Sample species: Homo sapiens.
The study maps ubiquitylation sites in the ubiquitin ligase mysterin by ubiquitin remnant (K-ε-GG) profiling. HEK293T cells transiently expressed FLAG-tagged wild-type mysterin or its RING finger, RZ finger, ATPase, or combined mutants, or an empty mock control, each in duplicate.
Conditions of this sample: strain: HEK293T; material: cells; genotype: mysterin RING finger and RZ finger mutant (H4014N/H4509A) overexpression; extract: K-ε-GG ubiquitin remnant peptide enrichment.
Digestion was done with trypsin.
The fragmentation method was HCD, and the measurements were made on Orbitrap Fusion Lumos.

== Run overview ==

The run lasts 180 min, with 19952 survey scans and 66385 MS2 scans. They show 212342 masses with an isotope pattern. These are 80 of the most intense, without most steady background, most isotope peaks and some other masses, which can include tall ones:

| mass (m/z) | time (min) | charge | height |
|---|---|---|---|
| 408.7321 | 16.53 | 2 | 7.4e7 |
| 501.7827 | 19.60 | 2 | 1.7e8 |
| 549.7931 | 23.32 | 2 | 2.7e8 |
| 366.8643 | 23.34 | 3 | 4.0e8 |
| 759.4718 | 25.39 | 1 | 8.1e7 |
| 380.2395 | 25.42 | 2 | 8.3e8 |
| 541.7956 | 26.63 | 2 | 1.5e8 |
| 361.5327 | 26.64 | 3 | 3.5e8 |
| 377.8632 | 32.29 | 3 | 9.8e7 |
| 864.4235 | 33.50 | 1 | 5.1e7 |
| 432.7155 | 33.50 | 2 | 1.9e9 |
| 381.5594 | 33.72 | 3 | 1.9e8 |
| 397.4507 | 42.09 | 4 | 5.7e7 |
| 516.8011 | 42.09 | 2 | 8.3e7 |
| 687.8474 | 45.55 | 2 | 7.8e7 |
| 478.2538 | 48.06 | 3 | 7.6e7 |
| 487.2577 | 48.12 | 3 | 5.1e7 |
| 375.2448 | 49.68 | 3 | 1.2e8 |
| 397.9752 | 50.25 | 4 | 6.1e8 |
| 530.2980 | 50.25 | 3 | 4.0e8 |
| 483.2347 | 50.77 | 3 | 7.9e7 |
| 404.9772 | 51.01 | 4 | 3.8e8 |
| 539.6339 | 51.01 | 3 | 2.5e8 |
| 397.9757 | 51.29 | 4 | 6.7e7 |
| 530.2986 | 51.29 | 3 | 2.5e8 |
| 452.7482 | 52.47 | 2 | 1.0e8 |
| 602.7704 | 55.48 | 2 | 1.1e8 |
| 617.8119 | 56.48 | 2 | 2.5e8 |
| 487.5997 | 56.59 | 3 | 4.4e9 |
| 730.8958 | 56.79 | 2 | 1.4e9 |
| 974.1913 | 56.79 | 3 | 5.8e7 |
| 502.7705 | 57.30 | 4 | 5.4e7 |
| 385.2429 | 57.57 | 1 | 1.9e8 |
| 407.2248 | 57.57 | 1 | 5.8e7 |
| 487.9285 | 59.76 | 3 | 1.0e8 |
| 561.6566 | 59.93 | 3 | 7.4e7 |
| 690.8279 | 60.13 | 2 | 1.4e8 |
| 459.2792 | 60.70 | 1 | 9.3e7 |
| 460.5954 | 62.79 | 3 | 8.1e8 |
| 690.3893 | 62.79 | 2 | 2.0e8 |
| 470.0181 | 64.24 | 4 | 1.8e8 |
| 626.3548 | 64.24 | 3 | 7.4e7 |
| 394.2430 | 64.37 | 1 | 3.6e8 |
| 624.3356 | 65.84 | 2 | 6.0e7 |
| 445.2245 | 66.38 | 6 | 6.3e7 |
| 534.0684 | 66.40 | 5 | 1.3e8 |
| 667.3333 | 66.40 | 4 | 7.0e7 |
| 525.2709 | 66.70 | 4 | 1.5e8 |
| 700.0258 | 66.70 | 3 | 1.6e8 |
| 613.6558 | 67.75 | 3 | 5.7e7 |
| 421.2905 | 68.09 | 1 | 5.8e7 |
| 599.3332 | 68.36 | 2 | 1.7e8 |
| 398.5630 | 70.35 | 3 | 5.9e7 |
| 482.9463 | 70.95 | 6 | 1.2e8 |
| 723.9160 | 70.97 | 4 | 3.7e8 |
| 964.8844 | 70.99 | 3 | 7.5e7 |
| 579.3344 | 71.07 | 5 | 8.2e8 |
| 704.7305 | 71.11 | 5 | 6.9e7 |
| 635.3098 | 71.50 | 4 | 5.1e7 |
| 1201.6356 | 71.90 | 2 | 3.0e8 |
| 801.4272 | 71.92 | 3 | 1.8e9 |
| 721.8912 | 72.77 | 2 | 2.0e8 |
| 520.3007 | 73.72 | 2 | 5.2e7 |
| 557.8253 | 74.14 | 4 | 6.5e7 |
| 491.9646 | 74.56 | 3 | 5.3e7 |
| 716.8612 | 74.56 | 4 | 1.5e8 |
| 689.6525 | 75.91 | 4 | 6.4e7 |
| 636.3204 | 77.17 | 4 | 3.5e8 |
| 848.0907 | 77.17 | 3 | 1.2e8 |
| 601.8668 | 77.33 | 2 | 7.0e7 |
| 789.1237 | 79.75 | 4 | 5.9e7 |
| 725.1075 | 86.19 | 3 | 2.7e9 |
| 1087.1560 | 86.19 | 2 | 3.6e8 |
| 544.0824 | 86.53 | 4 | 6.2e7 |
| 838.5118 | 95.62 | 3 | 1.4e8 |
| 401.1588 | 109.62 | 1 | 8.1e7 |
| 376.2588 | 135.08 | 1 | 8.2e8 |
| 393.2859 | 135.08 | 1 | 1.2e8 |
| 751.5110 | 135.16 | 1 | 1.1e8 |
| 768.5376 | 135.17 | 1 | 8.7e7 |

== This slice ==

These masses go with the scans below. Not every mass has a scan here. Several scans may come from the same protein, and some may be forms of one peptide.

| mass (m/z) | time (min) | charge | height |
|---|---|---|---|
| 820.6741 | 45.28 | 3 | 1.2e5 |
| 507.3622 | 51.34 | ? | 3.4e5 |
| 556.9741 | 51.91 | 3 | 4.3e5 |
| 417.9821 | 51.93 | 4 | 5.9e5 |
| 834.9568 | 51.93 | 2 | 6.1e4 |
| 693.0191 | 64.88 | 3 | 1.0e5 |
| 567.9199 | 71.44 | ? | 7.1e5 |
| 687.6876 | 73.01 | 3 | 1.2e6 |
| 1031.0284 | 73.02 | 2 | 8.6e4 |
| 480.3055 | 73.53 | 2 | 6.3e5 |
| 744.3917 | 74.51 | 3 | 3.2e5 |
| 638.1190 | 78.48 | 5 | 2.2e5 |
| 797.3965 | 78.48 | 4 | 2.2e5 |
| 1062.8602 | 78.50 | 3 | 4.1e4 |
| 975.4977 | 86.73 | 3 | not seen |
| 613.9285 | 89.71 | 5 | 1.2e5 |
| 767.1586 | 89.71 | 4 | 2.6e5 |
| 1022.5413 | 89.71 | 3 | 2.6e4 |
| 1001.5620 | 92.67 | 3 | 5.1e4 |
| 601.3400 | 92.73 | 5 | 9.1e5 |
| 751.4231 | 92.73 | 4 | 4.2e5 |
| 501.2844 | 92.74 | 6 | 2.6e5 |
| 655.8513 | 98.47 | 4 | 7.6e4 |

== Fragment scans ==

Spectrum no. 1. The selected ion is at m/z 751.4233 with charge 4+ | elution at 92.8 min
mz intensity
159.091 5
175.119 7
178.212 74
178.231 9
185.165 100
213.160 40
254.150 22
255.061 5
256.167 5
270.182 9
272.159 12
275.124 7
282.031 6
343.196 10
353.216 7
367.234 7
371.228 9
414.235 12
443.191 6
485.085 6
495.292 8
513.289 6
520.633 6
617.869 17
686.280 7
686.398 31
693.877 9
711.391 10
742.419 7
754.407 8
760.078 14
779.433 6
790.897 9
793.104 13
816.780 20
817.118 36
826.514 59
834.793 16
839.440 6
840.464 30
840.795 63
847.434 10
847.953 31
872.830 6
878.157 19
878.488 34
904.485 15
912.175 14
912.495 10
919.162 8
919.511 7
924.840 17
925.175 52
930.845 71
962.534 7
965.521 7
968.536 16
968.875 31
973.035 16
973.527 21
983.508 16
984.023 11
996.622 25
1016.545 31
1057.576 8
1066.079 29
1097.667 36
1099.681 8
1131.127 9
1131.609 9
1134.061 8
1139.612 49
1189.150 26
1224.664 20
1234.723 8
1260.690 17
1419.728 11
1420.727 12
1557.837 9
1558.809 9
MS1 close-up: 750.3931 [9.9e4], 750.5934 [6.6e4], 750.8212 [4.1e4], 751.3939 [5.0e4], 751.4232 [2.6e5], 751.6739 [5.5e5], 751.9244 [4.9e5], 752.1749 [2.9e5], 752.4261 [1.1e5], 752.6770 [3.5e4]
Peptide: VLGTLAAVFVSHLHADHHTGLPSILLQR, probability 99%
Protein: Zinc phosphodiesterase ELAC protein 2 (ELAC2, Q9BQ52)
Labelled peaks:
m/z 175.119: y1
m/z 826.514: y7
m/z 996.622: y9
m/z 1097.667: y10
m/z 1234.723: y11
m/z 617.869: y11(2+)
m/z 686.398: y12(2+)
m/z 1557.837: y14
m/z 779.433: y14(2+)
m/z 847.953: y15(2+)
m/z 973.035: y17(2+)
m/z 1016.545: y18(2+)
m/z 1066.079: y19(2+)
m/z 1139.612: y20(2+)
m/z 760.078: y20(3+)
m/z 1189.150: y21(2+)
m/z 793.104: y21(3+)
m/z 1224.664: y22(2+)
m/z 816.780: y22(3+)
m/z 840.464: y23(3+)
m/z 878.157: y24(3+)
m/z 930.845: y26(3+)
m/z 968.536: y27(3+)
m/z 213.160: b2
m/z 270.182: b3
m/z 371.228: b4
m/z 839.440: y15-NH3(2+)
m/z 1057.576: y19-NH3(2+)
m/z 353.216: b4-H2O
m/z 185.165: a2
m/z 254.150: LGT-H2O internal
m/z 256.167: LAA internal
m/z 272.159: LGT internal
m/z 275.124: HH internal
m/z 343.196: GTLA internal
m/z 817.118: y22(3+)+i
m/z 840.795: y23(3+)+i
m/z 878.488: y24(3+)+i
m/z 968.875: y27(3+)+i

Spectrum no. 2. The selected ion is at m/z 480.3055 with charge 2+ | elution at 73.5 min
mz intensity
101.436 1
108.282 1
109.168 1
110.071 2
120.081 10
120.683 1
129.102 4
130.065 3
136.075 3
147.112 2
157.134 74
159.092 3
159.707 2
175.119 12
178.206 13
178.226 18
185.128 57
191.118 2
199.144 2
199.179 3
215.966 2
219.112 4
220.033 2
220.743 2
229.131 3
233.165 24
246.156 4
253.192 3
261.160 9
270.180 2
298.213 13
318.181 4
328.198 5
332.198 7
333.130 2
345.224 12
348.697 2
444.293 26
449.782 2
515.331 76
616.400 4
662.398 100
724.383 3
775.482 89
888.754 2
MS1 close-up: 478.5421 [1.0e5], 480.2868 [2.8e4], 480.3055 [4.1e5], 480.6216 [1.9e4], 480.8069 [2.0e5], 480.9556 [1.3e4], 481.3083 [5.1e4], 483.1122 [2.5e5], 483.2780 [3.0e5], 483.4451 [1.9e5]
Peptide: AILFAVVAR, probability 99%
Protein: Vesicle-associated membrane protein 7 (VAMP7, P51809)
Labelled peaks:
m/z 175.119: y1
m/z 246.156: y2
m/z 345.224: y3
m/z 444.293: y4
m/z 515.331: y5
m/z 662.398: y6
m/z 775.482: y7
m/z 185.128: b2
m/z 298.213: b3
m/z 229.131: y2-NH3
m/z 328.198: y3-NH3
m/z 157.134: a2
m/z 191.118: FA-CO internal
m/z 199.144: VV internal
m/z 219.112: FA internal
m/z 233.165: LF-CO internal
m/z 261.160: LF internal
m/z 270.180: AVV internal
m/z 318.181: FAV internal
m/z 332.198: LFA internal
m/z 120.081: Imm-F

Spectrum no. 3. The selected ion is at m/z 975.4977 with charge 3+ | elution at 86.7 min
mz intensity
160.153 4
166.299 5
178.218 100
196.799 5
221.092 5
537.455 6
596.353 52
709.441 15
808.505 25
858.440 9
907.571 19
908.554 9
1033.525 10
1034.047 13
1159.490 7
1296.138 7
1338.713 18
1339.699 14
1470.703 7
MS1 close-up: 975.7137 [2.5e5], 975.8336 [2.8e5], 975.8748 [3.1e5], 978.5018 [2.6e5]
Peptide: GYLGPEQLPDC[Carbamidomethyl]LK[GG]GC[Carbamidomethyl]DVVVIPAGVPR with an M+1 precursor, probability 90%
Protein: Malate dehydrogenase, mitochondrial (MDH2, P40926)
Labelled peaks:
m/z 596.353: y6
m/z 709.441: y7
m/z 808.505: y8
m/z 907.571: y9
m/z 1338.713: y13
m/z 1033.525: y18(2+)
m/z 221.092: b2
m/z 858.440: b8

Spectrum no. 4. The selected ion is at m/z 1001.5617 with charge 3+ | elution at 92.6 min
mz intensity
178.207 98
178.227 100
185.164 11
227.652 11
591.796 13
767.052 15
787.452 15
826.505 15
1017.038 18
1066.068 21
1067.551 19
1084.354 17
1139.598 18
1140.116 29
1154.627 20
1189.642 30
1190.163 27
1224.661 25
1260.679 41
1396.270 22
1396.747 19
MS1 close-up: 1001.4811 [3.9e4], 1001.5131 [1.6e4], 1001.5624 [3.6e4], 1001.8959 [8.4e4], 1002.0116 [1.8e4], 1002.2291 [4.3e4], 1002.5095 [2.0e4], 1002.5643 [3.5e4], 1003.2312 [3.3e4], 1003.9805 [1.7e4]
Same neutral mass as scan 1, in a different charge state and at about the same time. The peaks in common include that scan's y7, y19(2+), y20(2+) and y22(2+).
Peptide: VLGTLAAVFVSHLHADHHTGLPSILLQR, probability 60%
Protein: Zinc phosphodiesterase ELAC protein 2 (ELAC2, Q9BQ52), if the peptide is right
Labelled peaks:
m/z 826.505: y7
m/z 1066.068: y19(2+)
m/z 1139.598: y20(2+)
m/z 1224.661: y22(2+)
m/z 185.164: a2

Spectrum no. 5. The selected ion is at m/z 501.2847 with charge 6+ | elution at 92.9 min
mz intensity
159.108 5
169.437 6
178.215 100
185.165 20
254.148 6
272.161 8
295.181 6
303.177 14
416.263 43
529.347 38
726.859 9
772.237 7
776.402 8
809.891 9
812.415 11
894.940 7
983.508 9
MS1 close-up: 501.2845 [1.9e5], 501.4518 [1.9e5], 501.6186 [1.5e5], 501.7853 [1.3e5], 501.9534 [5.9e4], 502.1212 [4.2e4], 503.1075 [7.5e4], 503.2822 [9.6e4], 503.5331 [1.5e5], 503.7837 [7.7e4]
Peptide: VLGTLAAVFVSHLHADHHTGLPSILLQR, probability 60%
Protein: Zinc phosphodiesterase ELAC protein 2 (ELAC2, Q9BQ52), if the peptide is right
Labelled peaks:
m/z 303.177: y2
m/z 416.263: y3
m/z 529.347: y4
m/z 185.165: a2
m/z 254.148: LGT-H2O internal
m/z 272.161: LGT internal

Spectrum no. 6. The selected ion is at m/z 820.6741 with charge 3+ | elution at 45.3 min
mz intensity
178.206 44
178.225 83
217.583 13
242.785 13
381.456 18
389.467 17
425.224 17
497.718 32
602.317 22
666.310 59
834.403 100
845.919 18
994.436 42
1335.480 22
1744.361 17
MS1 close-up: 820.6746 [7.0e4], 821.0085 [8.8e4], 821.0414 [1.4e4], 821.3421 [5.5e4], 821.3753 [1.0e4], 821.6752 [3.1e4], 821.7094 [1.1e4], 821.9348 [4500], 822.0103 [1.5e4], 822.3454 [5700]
Peptide: GGAGNTSTSC[Carbamidomethyl]GDSNSIC[Carbamidomethyl]PAPSTM[Oxidation]SK, probability 60%
Protein: Ribose-5-phosphate isomerase (RPIA, P49247), if the peptide is right
Labelled peaks:
m/z 666.310: y6
m/z 834.403: y8
m/z 994.436: y9
m/z 497.718: y9(2+)
m/z 602.317: y6-CH4SO
m/z 1335.480: b15-H2O

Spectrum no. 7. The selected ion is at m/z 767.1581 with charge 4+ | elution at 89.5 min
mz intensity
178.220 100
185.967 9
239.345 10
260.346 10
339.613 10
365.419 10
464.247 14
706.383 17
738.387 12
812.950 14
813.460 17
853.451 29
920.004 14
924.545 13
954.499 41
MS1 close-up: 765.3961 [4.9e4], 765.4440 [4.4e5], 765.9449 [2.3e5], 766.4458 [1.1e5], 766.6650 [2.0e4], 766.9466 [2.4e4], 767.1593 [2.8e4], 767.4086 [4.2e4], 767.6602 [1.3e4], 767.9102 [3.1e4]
Peptide: GERLELLIDKTENLVDSSVTFK[GG]TTSR, probability 90%
Protein: Vesicle-associated membrane protein 7 (VAMP7, P51809)
Labelled peaks:
m/z 464.247: y4
m/z 706.383: y5
m/z 853.451: y6
m/z 954.499: y7
m/z 924.545: b8
m/z 812.950: b14(2+)
m/z 920.004: b16(2+)
m/z 738.387: b20(3+)

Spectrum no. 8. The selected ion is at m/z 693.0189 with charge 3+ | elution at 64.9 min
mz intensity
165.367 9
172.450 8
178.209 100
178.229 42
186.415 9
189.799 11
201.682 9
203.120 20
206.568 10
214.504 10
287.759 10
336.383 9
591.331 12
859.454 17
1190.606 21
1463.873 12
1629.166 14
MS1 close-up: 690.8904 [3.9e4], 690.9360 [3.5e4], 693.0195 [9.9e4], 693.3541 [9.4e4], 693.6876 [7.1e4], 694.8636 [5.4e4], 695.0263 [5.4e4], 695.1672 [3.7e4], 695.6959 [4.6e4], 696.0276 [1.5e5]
Peptide: VMETQAQVDELK[GG]GIM[Oxidation]VR, probability 60%
Protein: Vesicle-associated membrane protein 7 (VAMP7, P51809), if the peptide is right
Labelled peaks:
m/z 591.331: y5
m/z 1190.606: y9
m/z 859.454: y14(2+)
m/z 203.120: a2

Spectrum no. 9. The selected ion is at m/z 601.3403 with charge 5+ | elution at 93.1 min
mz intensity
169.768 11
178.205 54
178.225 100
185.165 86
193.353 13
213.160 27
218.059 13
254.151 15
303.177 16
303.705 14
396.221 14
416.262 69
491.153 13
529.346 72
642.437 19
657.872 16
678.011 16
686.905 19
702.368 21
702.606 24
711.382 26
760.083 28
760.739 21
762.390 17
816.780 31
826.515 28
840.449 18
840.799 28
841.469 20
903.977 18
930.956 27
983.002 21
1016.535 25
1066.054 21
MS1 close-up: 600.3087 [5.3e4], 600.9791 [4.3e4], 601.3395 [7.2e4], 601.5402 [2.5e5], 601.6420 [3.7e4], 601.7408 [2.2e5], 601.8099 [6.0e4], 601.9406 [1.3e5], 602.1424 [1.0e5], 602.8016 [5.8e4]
Same neutral mass as scan 1, at another charge and at about the same time. Recurring here: scan 1's b2, y7, y18(2+), y20(3+), y22(3+) and y23(3+).
Peptide: VLGTLAAVFVSHLHADHHTGLPSILLQR, probability 90%
Protein: Zinc phosphodiesterase ELAC protein 2 (ELAC2, Q9BQ52)
Labelled peaks:
m/z 303.177: y2
m/z 416.262: y3
m/z 529.346: y4
m/z 642.437: y5
m/z 826.515: y7
m/z 1016.535: y18(2+)
m/z 760.083: y20(3+)
m/z 816.780: y22(3+)
m/z 840.449: y23(3+)
m/z 213.160: b2
m/z 185.165: a2

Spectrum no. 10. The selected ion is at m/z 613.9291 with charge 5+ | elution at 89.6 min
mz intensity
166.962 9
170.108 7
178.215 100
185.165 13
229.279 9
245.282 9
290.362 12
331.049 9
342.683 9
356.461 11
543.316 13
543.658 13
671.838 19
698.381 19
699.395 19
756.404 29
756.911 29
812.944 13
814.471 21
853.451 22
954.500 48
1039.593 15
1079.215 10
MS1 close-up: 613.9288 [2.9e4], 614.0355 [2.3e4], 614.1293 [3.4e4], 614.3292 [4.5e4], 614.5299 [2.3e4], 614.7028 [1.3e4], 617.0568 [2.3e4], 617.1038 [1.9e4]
Same neutral mass as scan 7, at another charge and at about the same time. The peaks in common include that scan's b14(2+), y6 and y7.
Peptide: GERLELLIDKTENLVDSSVTFK[GG]TTSR, probability 90%
Protein: Vesicle-associated membrane protein 7 (VAMP7, P51809)
Labelled peaks:
m/z 853.451: y6
m/z 954.500: y7
m/z 671.838: y11(2+)
m/z 698.381: b6
m/z 1039.593: b9
m/z 699.395: b12(2+)
m/z 756.404: b13(2+)
m/z 812.944: b14(2+)
m/z 756.911: b13(2+)+i

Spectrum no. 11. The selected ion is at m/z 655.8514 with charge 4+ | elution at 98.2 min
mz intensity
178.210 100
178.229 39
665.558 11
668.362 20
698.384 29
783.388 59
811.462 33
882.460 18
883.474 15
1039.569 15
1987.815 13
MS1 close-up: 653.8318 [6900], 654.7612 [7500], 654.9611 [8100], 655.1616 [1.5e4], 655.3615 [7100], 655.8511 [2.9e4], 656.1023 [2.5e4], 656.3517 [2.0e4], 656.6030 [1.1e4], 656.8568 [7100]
Peptide: GERLELLIDK[GG]TENLVDSSVTFK, probability 90%
Protein: Vesicle-associated membrane protein 7 (VAMP7, P51809)
Labelled peaks:
m/z 668.362: y6
m/z 783.388: y7
m/z 882.460: y8
m/z 698.384: b6
m/z 811.462: b7
m/z 1039.569: b9

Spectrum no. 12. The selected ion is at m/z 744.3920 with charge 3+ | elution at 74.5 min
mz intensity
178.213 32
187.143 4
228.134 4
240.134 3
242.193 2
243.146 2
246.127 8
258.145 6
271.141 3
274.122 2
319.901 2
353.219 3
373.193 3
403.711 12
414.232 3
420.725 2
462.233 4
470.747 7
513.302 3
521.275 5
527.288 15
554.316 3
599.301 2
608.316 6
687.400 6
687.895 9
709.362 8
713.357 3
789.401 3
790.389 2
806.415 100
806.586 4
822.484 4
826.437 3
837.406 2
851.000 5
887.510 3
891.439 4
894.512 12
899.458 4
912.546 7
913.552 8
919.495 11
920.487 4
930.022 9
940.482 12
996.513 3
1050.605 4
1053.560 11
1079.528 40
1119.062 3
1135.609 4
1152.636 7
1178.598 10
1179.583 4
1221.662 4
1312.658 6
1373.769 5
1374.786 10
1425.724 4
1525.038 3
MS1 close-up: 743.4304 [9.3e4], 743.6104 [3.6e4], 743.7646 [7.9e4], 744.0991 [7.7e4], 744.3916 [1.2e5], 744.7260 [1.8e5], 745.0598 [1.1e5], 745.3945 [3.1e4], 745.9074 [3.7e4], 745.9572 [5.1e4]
Peptide: VK[GG]QENLNLVC[Carbamidomethyl]IPTSFQAR, probability 98%
Protein: Ribose-5-phosphate isomerase (RPIA, P49247)
Labelled peaks:
m/z 521.275: y4
m/z 608.316: y5
m/z 709.362: y6
m/z 806.415: y7
m/z 403.711: y7(2+)
m/z 919.495: y8
m/z 1079.528: y9
m/z 1178.598: y10
m/z 713.357: b5
m/z 826.437: b6
m/z 940.482: b7
m/z 470.747: b7(2+)
m/z 1053.560: b8
m/z 527.288: b8(2+)
m/z 1152.636: b9
m/z 1312.658: b10
m/z 462.233: b7-NH3(2+)
m/z 1135.609: b9-NH3
m/z 920.487: b15-H2O(2+)
m/z 228.134: NL internal
m/z 246.127: C[Carbamidomethyl]I-CO internal
m/z 274.122: C[Carbamidomethyl]I internal

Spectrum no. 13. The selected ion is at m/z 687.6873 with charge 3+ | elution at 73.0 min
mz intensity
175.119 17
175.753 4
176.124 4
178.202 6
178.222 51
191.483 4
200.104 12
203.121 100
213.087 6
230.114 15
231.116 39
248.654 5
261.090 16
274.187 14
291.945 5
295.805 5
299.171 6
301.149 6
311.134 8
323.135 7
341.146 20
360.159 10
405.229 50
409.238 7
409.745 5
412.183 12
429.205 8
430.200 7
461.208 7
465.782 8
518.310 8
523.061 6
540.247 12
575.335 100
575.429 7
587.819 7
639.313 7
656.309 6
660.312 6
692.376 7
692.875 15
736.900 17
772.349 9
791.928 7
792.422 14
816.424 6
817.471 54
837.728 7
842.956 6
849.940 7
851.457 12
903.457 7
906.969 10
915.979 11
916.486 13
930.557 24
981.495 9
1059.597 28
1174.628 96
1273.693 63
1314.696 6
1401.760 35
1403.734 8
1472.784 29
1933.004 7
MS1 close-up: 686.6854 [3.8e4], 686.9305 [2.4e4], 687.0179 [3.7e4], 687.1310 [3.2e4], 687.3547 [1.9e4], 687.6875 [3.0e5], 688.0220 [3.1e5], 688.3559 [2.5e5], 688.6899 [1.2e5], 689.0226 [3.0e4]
Peptide: VMETQAQVDELK[GG]GIMVR, probability 99%
Protein: Vesicle-associated membrane protein 7 (VAMP7, P51809)
Labelled peaks:
m/z 175.119: y1
m/z 274.187: y2
m/z 405.229: y3
m/z 203.121: y3(2+)
m/z 518.310: y4
m/z 575.335: y5
m/z 817.471: y6
m/z 409.238: y6(2+)
m/z 930.557: y7
m/z 465.782: y7(2+)
m/z 1059.597: y8
m/z 1174.628: y9
m/z 587.819: y9(2+)
m/z 1273.693: y10
m/z 1401.760: y11
m/z 1472.784: y12
m/z 736.900: y12(2+)
m/z 851.457: y14(2+)
m/z 915.979: y15(2+)
m/z 981.495: y16(2+)
m/z 231.116: b2
m/z 360.159: b3
m/z 461.208: b4
m/z 660.312: b6
m/z 692.376: y11-H2O(2+)
m/z 692.875: y11-NH3(2+)
m/z 791.928: y13-H2O(2+)
m/z 792.422: y13-NH3(2+)
m/z 906.969: y15-H2O(2+)
m/z 200.104: QA internal
m/z 230.114: TQ internal
m/z 261.090: ME internal
m/z 299.171: AQV internal
m/z 301.149: TQA internal
m/z 176.124: y1+i
m/z 916.486: y15(2+)+i

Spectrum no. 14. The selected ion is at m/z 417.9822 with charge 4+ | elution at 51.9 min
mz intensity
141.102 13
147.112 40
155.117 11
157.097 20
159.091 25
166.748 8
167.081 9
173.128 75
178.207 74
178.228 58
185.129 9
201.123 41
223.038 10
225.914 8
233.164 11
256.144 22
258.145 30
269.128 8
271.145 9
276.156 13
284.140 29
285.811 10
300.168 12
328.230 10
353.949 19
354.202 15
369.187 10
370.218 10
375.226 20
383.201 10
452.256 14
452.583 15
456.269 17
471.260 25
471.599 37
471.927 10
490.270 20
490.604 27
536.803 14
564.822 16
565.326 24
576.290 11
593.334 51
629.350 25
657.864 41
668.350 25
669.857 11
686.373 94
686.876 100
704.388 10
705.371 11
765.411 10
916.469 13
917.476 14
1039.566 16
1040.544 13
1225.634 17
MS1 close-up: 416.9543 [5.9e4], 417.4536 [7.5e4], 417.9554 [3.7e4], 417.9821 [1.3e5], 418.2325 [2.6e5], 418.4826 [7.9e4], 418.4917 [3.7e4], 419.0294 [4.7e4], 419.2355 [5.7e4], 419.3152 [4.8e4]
Peptide: LSPWIRPDSK[GG]VEK, probability 99%
Protein: Protein arginine N-methyltransferase 5 (PRMT5, O14744)
Labelled peaks:
m/z 147.112: y1
m/z 276.156: y2
m/z 375.226: y3
m/z 704.388: y5
m/z 916.469: y7
m/z 593.334: y9(2+)
m/z 686.373: y10(2+)
m/z 490.270: y11(3+)
m/z 201.123: b2
m/z 258.145: y2-H2O
m/z 173.128: a2
m/z 369.187: RPD internal
m/z 456.269: WIR internal
m/z 471.260: K[GG]VE internal
m/z 159.091: Imm-W
m/z 490.604: y11(3+)+i
m/z 686.876: y10(2+)+i
m/z 917.476: y7+i

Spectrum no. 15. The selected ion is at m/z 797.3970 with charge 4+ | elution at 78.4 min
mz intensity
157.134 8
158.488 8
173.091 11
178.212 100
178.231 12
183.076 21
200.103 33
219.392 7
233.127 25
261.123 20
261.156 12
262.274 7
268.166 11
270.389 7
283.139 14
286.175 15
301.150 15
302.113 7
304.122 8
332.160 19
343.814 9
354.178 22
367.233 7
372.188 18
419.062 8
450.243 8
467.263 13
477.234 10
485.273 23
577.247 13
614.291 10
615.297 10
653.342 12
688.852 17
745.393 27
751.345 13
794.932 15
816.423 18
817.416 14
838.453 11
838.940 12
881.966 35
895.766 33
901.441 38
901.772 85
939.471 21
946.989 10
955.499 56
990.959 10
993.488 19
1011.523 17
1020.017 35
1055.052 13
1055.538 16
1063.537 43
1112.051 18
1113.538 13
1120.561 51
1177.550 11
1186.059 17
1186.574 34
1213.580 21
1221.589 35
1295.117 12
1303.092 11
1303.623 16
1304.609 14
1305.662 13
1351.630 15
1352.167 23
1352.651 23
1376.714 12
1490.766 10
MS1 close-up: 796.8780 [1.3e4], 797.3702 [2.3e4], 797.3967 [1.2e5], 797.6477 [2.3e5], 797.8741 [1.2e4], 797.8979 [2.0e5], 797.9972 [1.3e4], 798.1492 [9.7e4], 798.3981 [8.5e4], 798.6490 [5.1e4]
Peptide: AQTALPYAMNSEFSSVLAAQLK[GG]HHSENK, probability 99%
Protein: Vesicle-associated membrane protein 7 (VAMP7, P51809)
Labelled peaks:
m/z 261.156: y2
m/z 477.234: y4
m/z 614.291: y5
m/z 751.345: y6
m/z 993.488: y7
m/z 1305.662: y10
m/z 653.342: y10(2+)
m/z 1376.714: y11
m/z 688.852: y11(2+)
m/z 794.932: y13(2+)
m/z 838.453: y14(2+)
m/z 881.966: y15(2+)
m/z 955.499: y16(2+)
m/z 1020.017: y17(2+)
m/z 1063.537: y18(2+)
m/z 1120.561: y19(2+)
m/z 1186.059: y20(2+)
m/z 1221.589: y21(2+)
m/z 1351.630: y23(2+)
m/z 901.441: y23(3+)
m/z 200.103: b2
m/z 301.150: b3
m/z 372.188: b4
m/z 485.273: b5
m/z 745.393: b7
m/z 816.423: b8
m/z 946.989: y16-NH3(2+)
m/z 1011.523: y17-NH3(2+)
m/z 1112.051: y19-NH3(2+)
m/z 1177.550: y20-NH3(2+)
m/z 183.076: b2-NH3
m/z 283.139: b3-H2O
m/z 354.178: b4-H2O
m/z 467.263: b5-H2O
m/z 173.091: TA internal
m/z 233.127: PY-CO internal
m/z 261.123: PY internal
m/z 268.166: TAL-H2O internal
m/z 286.175: TAL internal
m/z 332.160: PYA internal
m/z 577.247: PYAMN internal
m/z 901.772: y23(3+)+i

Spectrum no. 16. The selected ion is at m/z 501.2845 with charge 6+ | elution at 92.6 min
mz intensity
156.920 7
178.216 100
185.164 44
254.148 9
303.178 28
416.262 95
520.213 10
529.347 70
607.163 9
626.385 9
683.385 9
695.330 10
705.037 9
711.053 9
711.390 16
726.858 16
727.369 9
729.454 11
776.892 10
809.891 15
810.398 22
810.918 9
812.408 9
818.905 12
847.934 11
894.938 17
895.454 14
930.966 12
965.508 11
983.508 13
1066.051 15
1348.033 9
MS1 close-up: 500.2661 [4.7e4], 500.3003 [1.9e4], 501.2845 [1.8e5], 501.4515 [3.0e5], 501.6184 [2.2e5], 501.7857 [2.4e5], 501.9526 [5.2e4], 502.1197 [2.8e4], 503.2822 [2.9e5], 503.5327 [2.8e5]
The same neutral mass as scan 9, in a different charge state and at about the same time. Shared peaks include scan 9's y2, y3 and y4.
Peptide: VLGTLAAVFVSHLHADHHTGLPSILLQR, probability 60%
Protein: Zinc phosphodiesterase ELAC protein 2 (ELAC2, Q9BQ52), if the peptide is right
Labelled peaks:
m/z 303.178: y2
m/z 416.262: y3
m/z 529.347: y4
m/z 729.454: y6
m/z 711.053: y19(3+)
m/z 626.385: b7
m/z 185.164: a2
m/z 711.390: y19(3+)+i

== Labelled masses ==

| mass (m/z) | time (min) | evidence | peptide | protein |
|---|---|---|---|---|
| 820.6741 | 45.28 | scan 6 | GGAGNTSTSC[Carbamidomethyl]GDSNSIC[Carbamidomethyl]PAPSTM[Oxidation]SK (uncertain) | RPIA, if the peptide is right |
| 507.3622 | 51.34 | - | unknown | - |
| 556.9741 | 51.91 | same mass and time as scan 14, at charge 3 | LSPWIRPDSK[GG]VEK | PRMT5 |
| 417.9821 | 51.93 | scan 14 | LSPWIRPDSK[GG]VEK | PRMT5 |
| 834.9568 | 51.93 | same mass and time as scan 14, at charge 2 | LSPWIRPDSK[GG]VEK | PRMT5 |
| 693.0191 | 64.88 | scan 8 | VMETQAQVDELK[GG]GIM[Oxidation]VR (uncertain) | VAMP7, if the peptide is right |
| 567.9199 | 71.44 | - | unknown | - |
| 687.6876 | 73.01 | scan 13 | VMETQAQVDELK[GG]GIMVR | VAMP7 |
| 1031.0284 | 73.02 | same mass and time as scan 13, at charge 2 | VMETQAQVDELK[GG]GIMVR | VAMP7 |
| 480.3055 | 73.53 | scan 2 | AILFAVVAR | VAMP7 |
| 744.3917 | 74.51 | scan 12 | VK[GG]QENLNLVC[Carbamidomethyl]IPTSFQAR | RPIA |
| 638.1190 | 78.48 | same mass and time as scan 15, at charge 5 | AQTALPYAMNSEFSSVLAAQLK[GG]HHSENK | VAMP7 |
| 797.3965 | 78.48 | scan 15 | AQTALPYAMNSEFSSVLAAQLK[GG]HHSENK | VAMP7 |
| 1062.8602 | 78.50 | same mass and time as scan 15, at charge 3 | AQTALPYAMNSEFSSVLAAQLK[GG]HHSENK | VAMP7 |
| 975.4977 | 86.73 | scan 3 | GYLGPEQLPDC[Carbamidomethyl]LK[GG]GC[Carbamidomethyl]DVVVIPAGVPR with an M+1 precursor | MDH2 |
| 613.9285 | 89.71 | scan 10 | GERLELLIDKTENLVDSSVTFK[GG]TTSR | VAMP7 |
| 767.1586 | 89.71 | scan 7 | GERLELLIDKTENLVDSSVTFK[GG]TTSR | VAMP7 |
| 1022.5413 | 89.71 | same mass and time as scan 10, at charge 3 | GERLELLIDKTENLVDSSVTFK[GG]TTSR | VAMP7 |
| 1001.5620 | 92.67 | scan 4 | VLGTLAAVFVSHLHADHHTGLPSILLQR (uncertain) | ELAC2, if the peptide is right |
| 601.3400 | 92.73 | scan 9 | VLGTLAAVFVSHLHADHHTGLPSILLQR | ELAC2 |
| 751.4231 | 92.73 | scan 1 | VLGTLAAVFVSHLHADHHTGLPSILLQR | ELAC2 |
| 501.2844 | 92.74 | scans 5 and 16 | VLGTLAAVFVSHLHADHHTGLPSILLQR (uncertain) | ELAC2, if the peptide is right |
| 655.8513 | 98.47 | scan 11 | GERLELLIDK[GG]TENLVDSSVTFK | VAMP7 |

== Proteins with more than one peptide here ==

- Scans 2, 7, 10, 11, 13 and 15: 5 peptides of Vesicle-associated membrane protein 7 (VAMP7, P51809). These scans cover residues 2-10, 94-121, 126-142 and 151-176 of its 220 residues. Scan 8 may belong here too.